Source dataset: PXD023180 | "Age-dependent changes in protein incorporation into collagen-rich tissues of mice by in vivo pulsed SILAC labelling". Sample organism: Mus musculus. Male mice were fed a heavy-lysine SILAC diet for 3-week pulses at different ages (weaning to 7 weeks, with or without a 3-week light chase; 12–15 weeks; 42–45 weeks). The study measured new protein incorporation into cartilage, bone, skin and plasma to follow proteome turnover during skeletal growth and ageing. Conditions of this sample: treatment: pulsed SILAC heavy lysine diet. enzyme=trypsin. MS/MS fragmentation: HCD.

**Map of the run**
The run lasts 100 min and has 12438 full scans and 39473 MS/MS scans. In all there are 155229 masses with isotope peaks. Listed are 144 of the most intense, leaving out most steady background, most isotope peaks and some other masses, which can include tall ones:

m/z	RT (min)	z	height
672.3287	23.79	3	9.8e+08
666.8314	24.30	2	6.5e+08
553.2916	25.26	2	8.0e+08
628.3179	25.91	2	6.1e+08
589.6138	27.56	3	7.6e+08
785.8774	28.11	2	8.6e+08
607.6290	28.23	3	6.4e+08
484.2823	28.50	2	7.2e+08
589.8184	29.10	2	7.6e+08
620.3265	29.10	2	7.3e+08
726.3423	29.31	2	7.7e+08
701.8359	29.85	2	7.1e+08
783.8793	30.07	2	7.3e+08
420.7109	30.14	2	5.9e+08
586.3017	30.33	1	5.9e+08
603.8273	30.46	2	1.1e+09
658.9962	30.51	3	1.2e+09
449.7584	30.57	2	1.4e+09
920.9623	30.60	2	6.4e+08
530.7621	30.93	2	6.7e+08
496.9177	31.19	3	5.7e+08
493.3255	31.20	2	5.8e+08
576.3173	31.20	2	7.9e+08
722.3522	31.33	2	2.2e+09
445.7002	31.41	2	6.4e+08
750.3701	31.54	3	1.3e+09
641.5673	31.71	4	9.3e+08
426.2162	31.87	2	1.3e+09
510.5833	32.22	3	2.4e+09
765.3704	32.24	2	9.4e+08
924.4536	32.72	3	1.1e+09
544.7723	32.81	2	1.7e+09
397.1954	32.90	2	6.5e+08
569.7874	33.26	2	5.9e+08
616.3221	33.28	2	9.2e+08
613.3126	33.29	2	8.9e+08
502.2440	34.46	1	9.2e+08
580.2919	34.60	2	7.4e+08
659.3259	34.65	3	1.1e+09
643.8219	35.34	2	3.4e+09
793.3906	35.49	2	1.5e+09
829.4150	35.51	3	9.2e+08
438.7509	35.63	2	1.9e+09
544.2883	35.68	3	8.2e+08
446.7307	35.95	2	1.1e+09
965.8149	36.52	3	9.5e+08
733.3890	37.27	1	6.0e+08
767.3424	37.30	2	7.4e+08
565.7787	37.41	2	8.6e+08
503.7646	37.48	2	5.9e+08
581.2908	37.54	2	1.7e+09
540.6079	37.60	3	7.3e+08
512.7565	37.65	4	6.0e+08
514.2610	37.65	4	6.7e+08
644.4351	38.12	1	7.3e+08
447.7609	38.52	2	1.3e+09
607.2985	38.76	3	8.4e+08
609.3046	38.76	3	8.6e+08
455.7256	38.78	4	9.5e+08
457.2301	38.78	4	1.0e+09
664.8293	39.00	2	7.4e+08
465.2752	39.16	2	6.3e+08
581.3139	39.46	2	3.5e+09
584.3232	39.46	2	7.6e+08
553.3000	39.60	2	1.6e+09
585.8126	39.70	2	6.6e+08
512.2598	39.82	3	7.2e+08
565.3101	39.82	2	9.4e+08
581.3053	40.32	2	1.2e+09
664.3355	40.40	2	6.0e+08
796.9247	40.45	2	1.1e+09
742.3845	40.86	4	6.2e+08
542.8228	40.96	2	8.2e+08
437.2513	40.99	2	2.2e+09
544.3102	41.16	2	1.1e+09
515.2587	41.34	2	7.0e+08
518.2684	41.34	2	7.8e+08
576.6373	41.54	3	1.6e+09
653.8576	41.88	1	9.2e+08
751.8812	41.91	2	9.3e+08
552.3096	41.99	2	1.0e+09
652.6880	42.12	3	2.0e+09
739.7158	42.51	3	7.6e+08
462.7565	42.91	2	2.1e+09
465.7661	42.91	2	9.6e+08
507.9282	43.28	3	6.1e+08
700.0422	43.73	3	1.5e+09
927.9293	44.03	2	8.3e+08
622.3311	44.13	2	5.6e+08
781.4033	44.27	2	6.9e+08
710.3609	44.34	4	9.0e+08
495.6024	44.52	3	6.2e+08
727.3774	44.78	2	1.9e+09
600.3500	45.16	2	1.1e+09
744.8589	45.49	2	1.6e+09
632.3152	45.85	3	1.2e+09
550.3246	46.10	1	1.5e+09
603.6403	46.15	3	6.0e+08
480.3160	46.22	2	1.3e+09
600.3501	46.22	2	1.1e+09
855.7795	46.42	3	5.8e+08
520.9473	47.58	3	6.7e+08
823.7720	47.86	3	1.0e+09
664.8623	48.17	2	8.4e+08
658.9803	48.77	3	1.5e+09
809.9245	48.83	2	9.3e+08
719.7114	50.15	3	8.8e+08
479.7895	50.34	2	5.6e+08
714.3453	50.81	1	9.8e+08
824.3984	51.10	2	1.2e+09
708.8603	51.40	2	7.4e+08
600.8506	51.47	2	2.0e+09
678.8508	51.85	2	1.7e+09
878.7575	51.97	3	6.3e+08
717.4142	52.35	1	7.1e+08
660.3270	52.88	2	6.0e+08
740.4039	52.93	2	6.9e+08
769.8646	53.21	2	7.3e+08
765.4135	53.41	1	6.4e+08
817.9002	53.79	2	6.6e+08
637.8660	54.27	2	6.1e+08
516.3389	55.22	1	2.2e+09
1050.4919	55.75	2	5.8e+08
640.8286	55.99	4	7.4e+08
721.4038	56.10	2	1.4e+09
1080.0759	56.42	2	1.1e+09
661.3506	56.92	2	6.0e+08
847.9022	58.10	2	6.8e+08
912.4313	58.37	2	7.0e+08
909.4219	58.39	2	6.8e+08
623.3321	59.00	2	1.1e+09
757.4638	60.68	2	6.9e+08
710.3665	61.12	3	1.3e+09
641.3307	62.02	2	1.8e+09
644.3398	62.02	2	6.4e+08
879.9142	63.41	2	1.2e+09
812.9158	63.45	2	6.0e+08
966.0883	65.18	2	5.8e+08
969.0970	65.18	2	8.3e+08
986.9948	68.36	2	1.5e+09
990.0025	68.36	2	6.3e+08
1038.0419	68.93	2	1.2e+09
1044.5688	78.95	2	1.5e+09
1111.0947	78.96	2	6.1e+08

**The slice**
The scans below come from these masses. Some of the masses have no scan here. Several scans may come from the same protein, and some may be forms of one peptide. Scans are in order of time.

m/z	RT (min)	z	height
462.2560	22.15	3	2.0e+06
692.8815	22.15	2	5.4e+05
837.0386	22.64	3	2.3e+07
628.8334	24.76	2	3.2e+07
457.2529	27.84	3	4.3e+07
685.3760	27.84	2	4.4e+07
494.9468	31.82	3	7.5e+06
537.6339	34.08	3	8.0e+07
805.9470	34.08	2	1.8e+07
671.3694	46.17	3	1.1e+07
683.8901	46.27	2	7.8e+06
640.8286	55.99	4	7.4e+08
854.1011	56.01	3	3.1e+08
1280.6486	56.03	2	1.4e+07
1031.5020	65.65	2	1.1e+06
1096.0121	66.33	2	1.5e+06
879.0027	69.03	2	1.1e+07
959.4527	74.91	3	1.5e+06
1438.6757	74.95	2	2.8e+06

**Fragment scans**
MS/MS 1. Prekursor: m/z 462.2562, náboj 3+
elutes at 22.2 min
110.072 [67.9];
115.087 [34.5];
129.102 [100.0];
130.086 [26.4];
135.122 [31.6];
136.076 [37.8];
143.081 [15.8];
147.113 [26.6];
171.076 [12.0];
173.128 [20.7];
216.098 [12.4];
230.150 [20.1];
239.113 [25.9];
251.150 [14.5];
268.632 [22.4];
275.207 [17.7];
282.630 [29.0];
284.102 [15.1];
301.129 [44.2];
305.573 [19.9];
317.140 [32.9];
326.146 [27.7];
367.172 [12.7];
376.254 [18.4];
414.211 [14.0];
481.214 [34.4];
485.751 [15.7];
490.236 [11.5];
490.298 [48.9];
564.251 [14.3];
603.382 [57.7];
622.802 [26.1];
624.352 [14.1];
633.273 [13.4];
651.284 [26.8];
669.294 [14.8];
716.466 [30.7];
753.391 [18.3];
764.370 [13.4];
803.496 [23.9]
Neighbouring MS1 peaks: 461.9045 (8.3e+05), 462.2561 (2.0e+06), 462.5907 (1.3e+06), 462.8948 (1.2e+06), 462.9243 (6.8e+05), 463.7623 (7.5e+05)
Explained peaks: 147.113 [y1], 275.207 [y2], 376.254 [y3], 490.298 [y4], 603.382 [y5], 716.466 [y6], 803.496 [y7], 624.352 [y11^2], 239.113 [b2], 367.172 [b3], 481.214 [b4], 669.294 [b6], 129.102 [y1-H2O], 130.086 [y1-NH3], 564.251 [b5-H2O], 282.630 [b5-H2O^2], 651.284 [b6-H2O], 326.146 [b6-H2O^2], 764.370 [b7-H2O], 216.098 [internal NT], 230.150 [internal TK], 110.072 [imm H]
Putative IDs:
1) HTQNTSLINTKK | 99%
From: Myosin-4 (Myh4, Q5SX39) (or a close relative)

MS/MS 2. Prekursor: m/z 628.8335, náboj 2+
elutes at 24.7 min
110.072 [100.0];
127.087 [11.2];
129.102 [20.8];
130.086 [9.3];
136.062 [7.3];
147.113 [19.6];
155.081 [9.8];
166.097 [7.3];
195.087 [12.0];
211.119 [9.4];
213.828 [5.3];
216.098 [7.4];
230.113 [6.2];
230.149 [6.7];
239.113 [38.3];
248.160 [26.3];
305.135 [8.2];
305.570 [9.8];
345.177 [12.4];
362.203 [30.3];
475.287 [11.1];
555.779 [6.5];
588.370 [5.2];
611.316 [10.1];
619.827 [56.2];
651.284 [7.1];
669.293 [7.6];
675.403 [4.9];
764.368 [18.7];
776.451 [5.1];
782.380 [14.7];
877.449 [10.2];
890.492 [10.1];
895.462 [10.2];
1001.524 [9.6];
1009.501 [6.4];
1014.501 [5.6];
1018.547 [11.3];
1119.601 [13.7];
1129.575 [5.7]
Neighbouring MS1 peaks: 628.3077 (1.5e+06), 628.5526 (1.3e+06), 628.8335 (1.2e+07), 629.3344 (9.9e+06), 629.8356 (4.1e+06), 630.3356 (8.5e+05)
Compared with scan 1, this peptide measures about 128.09 Da lighter. Shared peaks include that scan's b2, b6 and y1. Moved by the same mass: scan 1's y3 to 248.160 (y2 here), y4 to 362.203 (y3 here), y5 to 475.287 (y4 here), y6 to 588.370 (y5 here), y7 to 675.403 (y6 here).
Explained peaks: 147.113 [y1], 248.160 [y2], 362.203 [y3], 475.287 [y4], 588.370 [y5], 675.403 [y6], 776.451 [y7], 890.492 [y8], 1018.547 [y9], 1119.601 [y10], 239.113 [b2], 669.293 [b6], 782.380 [b7], 895.462 [b8], 1009.501 [b9], 555.779 [b10^2], 129.102 [y1-H2O], 130.086 [y1-NH3], 230.149 [y2-H2O], 345.177 [y3-NH3], 1001.524 [y9-NH3], 651.284 [b6-H2O], 764.368 [b7-H2O], 877.449 [b8-H2O], 211.119 [a2], 619.827 [parent-H2O^2], 216.098 [internal NT], 230.113 [internal TQ], 110.072 [imm H]
Putative IDs:
1) HTQNTSLINTK | 99%
From: Myosin-4 (Myh4, Q5SX39) (or a close relative)

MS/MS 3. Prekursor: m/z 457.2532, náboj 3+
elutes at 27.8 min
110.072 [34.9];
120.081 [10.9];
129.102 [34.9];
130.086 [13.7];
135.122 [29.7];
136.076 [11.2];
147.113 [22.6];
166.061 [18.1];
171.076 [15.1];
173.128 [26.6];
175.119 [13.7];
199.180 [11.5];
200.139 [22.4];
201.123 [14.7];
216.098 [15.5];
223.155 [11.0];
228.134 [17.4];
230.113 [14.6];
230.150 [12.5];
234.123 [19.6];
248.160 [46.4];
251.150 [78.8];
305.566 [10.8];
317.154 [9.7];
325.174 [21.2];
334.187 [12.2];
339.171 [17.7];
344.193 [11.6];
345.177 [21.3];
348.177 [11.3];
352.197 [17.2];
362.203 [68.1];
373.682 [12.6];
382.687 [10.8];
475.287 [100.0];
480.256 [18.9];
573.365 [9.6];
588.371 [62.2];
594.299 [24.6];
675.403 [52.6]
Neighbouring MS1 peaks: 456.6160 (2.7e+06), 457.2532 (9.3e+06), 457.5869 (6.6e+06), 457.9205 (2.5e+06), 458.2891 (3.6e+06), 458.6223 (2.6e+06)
Relative to scan 2, the neutral mass is about 113.09 Da heavier. Recurring here: that scan's y1, y2, y3, y4, y5 and y6. Shifted by that mass: that scan's b2 to 352.197 (b3 here).
Explained peaks: 147.113 [y1], 248.160 [y2], 362.203 [y3], 475.287 [y4], 588.371 [y5], 675.403 [y6], 251.150 [b2], 352.197 [b3], 480.256 [b4], 594.299 [b5], 348.177 [b6^2], 129.102 [y1-H2O], 130.086 [y1-NH3], 230.150 [y2-H2O], 344.193 [y3-H2O], 345.177 [y3-NH3], 334.187 [b3-H2O], 339.171 [b6-H2O^2], 382.687 [b7-H2O^2], 223.155 [a2], 173.128 [internal SL-CO], 200.139 [internal IN-CO], 201.123 [internal SL], 216.098 [internal NT], 228.134 [internal IN], 230.113 [internal TQ], 110.072 [imm H]
Putative IDs:
1) LHTQNTSLINTK | 99%
From: Myosin-4 (Myh4, Q5SX39) (or a close relative)

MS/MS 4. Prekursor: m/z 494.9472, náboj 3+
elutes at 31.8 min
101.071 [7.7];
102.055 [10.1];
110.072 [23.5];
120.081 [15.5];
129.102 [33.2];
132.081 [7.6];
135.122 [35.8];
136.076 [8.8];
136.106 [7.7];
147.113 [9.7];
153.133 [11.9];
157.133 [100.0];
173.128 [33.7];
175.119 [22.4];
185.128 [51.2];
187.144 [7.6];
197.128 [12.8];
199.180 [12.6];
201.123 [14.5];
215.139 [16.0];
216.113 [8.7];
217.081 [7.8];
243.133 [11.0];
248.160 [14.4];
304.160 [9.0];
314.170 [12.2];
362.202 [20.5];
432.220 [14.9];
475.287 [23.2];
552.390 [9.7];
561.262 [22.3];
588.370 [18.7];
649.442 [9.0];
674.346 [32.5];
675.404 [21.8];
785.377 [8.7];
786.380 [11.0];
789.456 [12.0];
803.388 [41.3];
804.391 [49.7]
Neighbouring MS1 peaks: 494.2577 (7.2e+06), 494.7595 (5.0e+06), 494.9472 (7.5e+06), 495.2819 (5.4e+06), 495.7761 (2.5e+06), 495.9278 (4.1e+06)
Compared with scan 3, the neutral mass is about 113.08 Da heavier. The peaks in common include scan 3's y1, y2, y3, y4, y5 and y6.
Explained peaks: 147.113 [y1], 248.160 [y2], 362.202 [y3], 475.287 [y4], 588.370 [y5], 675.404 [y6], 129.102 [y1-H2O], 199.180 [a2], 101.071 [imm Q], 110.072 [imm H]
Putative IDs:
1) LLHTQNTSLINTK | 99%
From: Myosin-4 (Myh4, Q5SX39) (or a close relative)

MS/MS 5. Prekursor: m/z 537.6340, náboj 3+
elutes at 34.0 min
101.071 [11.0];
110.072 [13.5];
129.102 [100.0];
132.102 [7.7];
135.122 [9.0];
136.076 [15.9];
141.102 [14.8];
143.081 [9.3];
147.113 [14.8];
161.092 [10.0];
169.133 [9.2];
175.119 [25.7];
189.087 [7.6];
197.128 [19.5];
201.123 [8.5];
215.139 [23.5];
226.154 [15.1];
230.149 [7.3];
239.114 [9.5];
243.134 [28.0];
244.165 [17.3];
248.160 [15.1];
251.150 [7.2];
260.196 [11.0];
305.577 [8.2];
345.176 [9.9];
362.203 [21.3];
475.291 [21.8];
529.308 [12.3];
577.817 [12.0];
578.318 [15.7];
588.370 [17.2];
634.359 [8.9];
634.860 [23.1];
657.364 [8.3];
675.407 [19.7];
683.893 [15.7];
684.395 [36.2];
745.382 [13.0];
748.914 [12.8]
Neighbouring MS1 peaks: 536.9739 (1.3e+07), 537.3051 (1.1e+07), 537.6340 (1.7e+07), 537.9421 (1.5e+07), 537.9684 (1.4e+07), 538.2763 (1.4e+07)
Against scan 4, this peptide measures about 128.06 Da heavier. The peaks in common include that scan's y1, y2, y3, y4, y5 and y6.
Explained peaks: 147.113 [y1], 248.160 [y2], 362.203 [y3], 475.291 [y4], 588.370 [y5], 675.407 [y6], 129.102 [y1-H2O], 230.149 [y2-H2O], 345.176 [y3-NH3], 101.071 [a1], 110.072 [imm H]
Putative IDs:
1) QLLHTQNTSLINTK | 90%
From: Myosin-4 (Myh4, Q5SX39) (or a close relative)

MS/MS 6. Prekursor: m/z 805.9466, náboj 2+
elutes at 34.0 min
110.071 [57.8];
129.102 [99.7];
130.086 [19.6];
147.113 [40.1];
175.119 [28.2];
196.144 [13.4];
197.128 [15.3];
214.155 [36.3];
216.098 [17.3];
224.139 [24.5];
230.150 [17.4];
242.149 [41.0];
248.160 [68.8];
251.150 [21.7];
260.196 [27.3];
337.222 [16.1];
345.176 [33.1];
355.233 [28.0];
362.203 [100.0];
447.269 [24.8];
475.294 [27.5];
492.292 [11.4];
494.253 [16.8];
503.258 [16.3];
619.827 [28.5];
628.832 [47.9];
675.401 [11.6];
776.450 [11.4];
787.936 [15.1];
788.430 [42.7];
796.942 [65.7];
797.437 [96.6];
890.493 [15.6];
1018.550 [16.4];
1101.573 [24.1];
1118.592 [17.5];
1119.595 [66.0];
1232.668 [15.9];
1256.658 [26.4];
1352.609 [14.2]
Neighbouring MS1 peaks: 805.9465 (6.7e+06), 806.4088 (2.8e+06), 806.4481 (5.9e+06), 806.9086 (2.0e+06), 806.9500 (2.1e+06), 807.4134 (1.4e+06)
The same neutral mass as scan 5, at another charge and at about the same time. The peaks in common include scan 5's y1, y2, y3 and y6.
Explained peaks: 147.113 [y1], 248.160 [y2], 362.203 [y3], 675.401 [y6], 776.450 [y7], 890.493 [y8], 1018.550 [y9], 1119.595 [y10], 1256.658 [y11], 628.832 [y11^2], 242.149 [b2], 355.233 [b3], 492.292 [b4], 129.102 [y1-H2O], 130.086 [y1-NH3], 230.150 [y2-H2O], 345.176 [y3-NH3], 619.827 [y11-H2O^2], 224.139 [b2-H2O], 337.222 [b3-H2O], 503.258 [b9-H2O^2], 1118.592 [b10-H2O], 1232.668 [b11-NH3], 214.155 [a2], 796.942 [parent-H2O^2], 797.437 [parent-NH3^2], 216.098 [internal NT], 251.150 [internal LH], 110.071 [imm H]
Putative IDs:
1) QLLHTQNTSLINTK | 99%
From: Myosin-4 (Myh4, Q5SX39) (or a close relative)

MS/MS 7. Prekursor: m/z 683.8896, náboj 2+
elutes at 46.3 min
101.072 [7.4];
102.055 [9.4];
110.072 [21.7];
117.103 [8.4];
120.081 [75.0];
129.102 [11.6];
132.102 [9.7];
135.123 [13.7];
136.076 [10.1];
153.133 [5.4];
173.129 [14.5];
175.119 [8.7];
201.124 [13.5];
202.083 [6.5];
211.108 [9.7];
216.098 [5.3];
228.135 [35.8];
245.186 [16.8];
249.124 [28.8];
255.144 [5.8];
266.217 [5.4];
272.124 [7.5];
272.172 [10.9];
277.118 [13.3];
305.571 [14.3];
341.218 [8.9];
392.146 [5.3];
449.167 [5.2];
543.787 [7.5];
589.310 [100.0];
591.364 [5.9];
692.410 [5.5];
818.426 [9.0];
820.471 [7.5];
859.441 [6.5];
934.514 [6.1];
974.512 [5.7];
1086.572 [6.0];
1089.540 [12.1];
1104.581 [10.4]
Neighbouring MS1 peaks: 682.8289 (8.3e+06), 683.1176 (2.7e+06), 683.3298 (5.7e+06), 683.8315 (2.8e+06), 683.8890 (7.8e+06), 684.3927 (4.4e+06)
Explained peaks: 132.102 [y1], 245.186 [y2], 228.135 [b2], 341.218 [b3], 591.364 [b5], 692.410 [b6], 820.471 [b7], 934.514 [b8], 211.108 [b2-NH3], 1104.581 [b10-H2O], 101.072 [imm Q], 110.072 [imm H]
Putative IDs:
1) VQLLHTQNTSLI | 99%
From: Myosin-4 (Myh4, Q5SX39) (or a close relative)

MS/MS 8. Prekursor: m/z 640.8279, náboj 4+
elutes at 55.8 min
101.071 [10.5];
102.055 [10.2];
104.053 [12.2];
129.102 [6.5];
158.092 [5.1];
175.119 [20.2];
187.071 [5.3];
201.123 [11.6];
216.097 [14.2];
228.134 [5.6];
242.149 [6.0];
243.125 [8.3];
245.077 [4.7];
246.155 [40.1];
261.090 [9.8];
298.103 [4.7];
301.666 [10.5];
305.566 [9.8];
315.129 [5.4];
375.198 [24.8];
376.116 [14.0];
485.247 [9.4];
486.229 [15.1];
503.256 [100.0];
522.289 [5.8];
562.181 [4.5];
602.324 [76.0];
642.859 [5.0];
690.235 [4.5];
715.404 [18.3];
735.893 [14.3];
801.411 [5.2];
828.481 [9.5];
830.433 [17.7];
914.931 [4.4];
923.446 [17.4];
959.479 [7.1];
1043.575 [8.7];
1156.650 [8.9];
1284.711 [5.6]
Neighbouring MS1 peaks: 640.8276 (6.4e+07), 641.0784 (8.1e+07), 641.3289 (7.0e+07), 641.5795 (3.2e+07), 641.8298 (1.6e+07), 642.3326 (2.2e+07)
Explained peaks: 175.119 [y1], 246.155 [y2], 375.198 [y3], 503.256 [y4], 602.324 [y5], 301.666 [y5^2], 830.433 [y7], 959.479 [y8], 129.102 [b2^2], 715.404 [b6], 828.481 [b7], 1043.575 [b9], 522.289 [b9^2], 1156.650 [b10], 1284.711 [b11], 642.859 [b11^2], 735.893 [b13^2], 801.411 [b14^2], 923.446 [b16^2], 158.092 [y1-NH3], 485.247 [y4-H2O], 486.229 [y4-NH3], 243.125 [y4-H2O^2], 914.931 [b16-NH3^2], 187.071 [internal GE], 201.123 [internal IS], 216.097 [internal SQ], 228.134 [internal VQ], 242.149 [internal QI], 245.077 [internal ED], 261.090 [internal EM], 315.129 [internal QGE], 376.116 [internal MED], 101.071 [imm Q], 102.055 [imm E], 104.053 [imm M]
Putative IDs:
1) KKLETDISQIQGEMEDIVQEAR | 99%
From: Myosin-4 (Myh4, Q5SX39) (or a close relative)

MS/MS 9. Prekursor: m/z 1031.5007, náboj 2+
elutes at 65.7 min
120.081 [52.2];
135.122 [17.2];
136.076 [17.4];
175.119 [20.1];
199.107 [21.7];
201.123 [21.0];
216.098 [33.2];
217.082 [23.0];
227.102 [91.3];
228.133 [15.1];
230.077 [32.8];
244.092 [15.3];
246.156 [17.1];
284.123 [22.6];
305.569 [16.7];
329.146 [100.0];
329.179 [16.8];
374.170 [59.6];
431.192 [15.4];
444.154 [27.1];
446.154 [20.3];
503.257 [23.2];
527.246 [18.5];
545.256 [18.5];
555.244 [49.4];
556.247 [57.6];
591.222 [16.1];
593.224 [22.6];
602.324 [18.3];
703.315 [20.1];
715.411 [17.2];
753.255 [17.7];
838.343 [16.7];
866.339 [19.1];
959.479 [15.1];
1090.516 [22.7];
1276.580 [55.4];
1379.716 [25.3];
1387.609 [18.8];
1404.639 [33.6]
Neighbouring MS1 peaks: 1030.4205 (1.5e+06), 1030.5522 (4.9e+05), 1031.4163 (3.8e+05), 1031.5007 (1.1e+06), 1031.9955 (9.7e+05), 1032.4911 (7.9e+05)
Against scan 8, this peptide measures about 498.30 Da lighter. Recurring here: that scan's y1, y2, y4, y5 and y8.
Explained peaks: 175.119 [y1], 246.156 [y2], 503.257 [y4], 602.324 [y5], 715.411 [y6], 959.479 [y8], 1090.516 [y9], 1276.580 [y11], 1404.639 [y12], 217.082 [b2], 545.256 [b5], 1387.609 [y12-NH3], 527.246 [b5-H2O], 329.146 [internal QEA], 329.179 [internal ISQ]
Putative IDs:
1) TDISQIQGEMEDIVQEAR | 90%
From: Myosin-4 (Myh4, Q5SX39) (or a close relative)

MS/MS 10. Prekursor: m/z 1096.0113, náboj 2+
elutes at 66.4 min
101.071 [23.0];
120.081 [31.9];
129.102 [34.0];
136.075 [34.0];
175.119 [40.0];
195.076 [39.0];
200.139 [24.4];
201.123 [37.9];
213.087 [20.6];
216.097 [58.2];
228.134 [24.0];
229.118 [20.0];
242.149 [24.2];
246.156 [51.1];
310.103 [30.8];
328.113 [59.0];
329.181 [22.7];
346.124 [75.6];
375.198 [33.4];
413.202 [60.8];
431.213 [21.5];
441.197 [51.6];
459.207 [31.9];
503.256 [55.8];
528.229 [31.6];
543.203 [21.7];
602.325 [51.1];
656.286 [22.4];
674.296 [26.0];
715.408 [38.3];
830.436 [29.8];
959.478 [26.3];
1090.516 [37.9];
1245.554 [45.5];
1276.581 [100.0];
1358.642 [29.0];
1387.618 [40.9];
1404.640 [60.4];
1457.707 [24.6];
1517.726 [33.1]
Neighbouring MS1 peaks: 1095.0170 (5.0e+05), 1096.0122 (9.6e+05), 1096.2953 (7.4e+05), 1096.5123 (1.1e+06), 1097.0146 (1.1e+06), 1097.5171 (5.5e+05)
Relative to scan 9, this peptide measures about 129.02 Da heavier. The peaks in common include that scan's y2, y4, y5, y6, y8, y9, y11 and y12.
Explained peaks: 175.119 [y1], 246.156 [y2], 375.198 [y3], 503.256 [y4], 602.325 [y5], 715.408 [y6], 830.436 [y7], 959.478 [y8], 1090.516 [y9], 1276.581 [y11], 1404.640 [y12], 1517.726 [y13], 346.124 [b3], 459.207 [b4], 674.296 [b6], 1387.618 [y12-NH3], 213.087 [b2-H2O], 328.113 [b3-H2O], 441.197 [b4-H2O], 528.229 [b5-H2O], 656.286 [b6-H2O], 431.213 [a4], 200.139 [internal VQ-CO], 201.123 [internal IS], 216.097 [internal SQ], 228.134 [internal VQ], 229.118 [internal DI], 242.149 [internal QI], 329.181 [internal ISQ], 101.071 [imm Q]
Putative IDs:
1) ETDISQIQGEMEDIVQEAR | 99%
From: Myosin-4 (Myh4, Q5SX39) (or a close relative)

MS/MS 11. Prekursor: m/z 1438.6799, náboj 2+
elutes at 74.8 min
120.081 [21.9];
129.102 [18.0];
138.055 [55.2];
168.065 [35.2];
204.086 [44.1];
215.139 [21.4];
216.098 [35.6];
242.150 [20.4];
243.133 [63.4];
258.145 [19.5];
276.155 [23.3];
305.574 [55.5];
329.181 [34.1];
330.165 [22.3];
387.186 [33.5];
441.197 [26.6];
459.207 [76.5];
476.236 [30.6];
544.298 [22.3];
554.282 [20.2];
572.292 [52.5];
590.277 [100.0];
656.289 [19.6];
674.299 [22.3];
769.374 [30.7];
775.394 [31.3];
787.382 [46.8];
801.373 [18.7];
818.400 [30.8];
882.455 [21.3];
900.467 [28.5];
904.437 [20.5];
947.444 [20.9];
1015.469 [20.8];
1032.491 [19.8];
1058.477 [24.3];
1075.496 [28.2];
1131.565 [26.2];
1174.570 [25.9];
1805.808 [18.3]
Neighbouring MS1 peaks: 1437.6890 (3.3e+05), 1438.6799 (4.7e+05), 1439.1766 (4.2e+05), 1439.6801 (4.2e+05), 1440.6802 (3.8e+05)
Explained peaks: 276.155 [y2], 476.236 [y4], 590.277 [y5], 818.400 [y7], 947.444 [y8], 1075.496 [y9], 1174.570 [y10], 243.133 [b2], 459.207 [b4], 572.292 [b5], 787.382 [b7], 900.467 [b8], 129.102 [y1-H2O], 258.145 [y2-H2O], 387.186 [y3-H2O], 801.373 [y7-NH3], 1058.477 [y9-NH3], 441.197 [b4-H2O], 554.282 [b5-H2O], 769.374 [b7-H2O], 882.455 [b8-H2O], 215.139 [a2], 544.298 [a5], 216.098 [internal SQ], 242.150 [internal QI], 329.181 [internal ISQ], 330.165 [internal TDI]
Putative IDs:
1) LETDISQIQGEMEDIVQEAR(cit)NAEEK | 90%
From: Myosin-4 (Myh4, Q5SX39) (or a close relative)

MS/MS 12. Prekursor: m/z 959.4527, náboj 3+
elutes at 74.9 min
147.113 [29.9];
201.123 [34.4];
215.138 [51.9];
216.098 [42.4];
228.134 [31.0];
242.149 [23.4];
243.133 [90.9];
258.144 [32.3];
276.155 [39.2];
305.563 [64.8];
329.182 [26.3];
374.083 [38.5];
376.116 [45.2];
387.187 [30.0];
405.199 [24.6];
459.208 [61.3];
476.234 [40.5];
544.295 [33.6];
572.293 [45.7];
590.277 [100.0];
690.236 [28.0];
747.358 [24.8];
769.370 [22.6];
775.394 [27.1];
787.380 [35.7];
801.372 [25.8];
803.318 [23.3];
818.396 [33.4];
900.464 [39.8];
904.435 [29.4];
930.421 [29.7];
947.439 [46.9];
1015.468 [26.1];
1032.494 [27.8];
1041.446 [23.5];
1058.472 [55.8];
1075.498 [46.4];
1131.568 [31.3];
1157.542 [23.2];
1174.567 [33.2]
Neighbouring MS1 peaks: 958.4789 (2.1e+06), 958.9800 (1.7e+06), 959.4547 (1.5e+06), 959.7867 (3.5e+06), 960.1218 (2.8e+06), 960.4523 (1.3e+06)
The same neutral mass as scan 11, at another charge and at about the same time. Shared peaks include scan 11's b8, y2, y4, y5, y7, y8, y9 and y10.
Explained peaks: 147.113 [y1], 276.155 [y2], 405.199 [y3], 476.234 [y4], 590.277 [y5], 747.358 [y6], 818.396 [y7], 947.439 [y8], 1075.498 [y9], 1174.567 [y10], 243.133 [b2], 459.208 [b4], 572.293 [b5], 787.380 [b7], 900.464 [b8], 258.144 [y2-H2O], 387.187 [y3-H2O], 801.372 [y7-NH3], 930.421 [y8-NH3], 1058.472 [y9-NH3], 1157.542 [y10-NH3], 769.370 [b7-H2O], 215.138 [a2], 544.295 [a5], 201.123 [internal IS], 216.098 [internal SQ], 228.134 [internal VQ], 242.149 [internal QI], 329.182 [internal ISQ], 376.116 [internal MED]
Putative IDs:
1) LETDISQIQGEMEDIVQEAR(cit)NAEEK | 90%
From: Myosin-4 (Myh4, Q5SX39) (or a close relative)

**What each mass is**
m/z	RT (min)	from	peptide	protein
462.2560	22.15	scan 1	HTQNTSLINTKK	Myh4 (or a close relative)
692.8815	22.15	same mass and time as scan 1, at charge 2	HTQNTSLINTKK	Myh4 (or a close relative)
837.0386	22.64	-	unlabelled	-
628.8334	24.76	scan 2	HTQNTSLINTK	Myh4 (or a close relative)
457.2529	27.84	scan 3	LHTQNTSLINTK	Myh4 (or a close relative)
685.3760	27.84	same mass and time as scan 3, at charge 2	LHTQNTSLINTK	Myh4 (or a close relative)
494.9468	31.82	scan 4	LLHTQNTSLINTK	Myh4 (or a close relative)
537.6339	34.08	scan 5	QLLHTQNTSLINTK	Myh4 (or a close relative)
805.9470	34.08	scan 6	QLLHTQNTSLINTK	Myh4 (or a close relative)
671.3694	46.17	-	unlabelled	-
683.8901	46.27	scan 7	VQLLHTQNTSLI	Myh4 (or a close relative)
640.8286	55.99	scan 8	KKLETDISQIQGEMEDIVQEAR	Myh4 (or a close relative)
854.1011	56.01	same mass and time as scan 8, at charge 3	KKLETDISQIQGEMEDIVQEAR	Myh4 (or a close relative)
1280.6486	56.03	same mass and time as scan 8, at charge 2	KKLETDISQIQGEMEDIVQEAR	Myh4 (or a close relative)
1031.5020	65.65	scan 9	TDISQIQGEMEDIVQEAR	Myh4 (or a close relative)
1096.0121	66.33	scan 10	ETDISQIQGEMEDIVQEAR	Myh4 (or a close relative)
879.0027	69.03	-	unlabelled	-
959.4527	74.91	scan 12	LETDISQIQGEMEDIVQEAR(cit)NAEEK	Myh4 (or a close relative)
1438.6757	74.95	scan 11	LETDISQIQGEMEDIVQEAR(cit)NAEEK	Myh4 (or a close relative)

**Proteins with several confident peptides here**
- Scans 1, 2, 3, 4, 5, 6, 7, 8, 9, 10, 11 and 12: 10 peptides of Myosin-4 (Myh4, Q5SX39). These scans cover residues 1717-1758 of its 1939 residues. Each could also come from a close relative.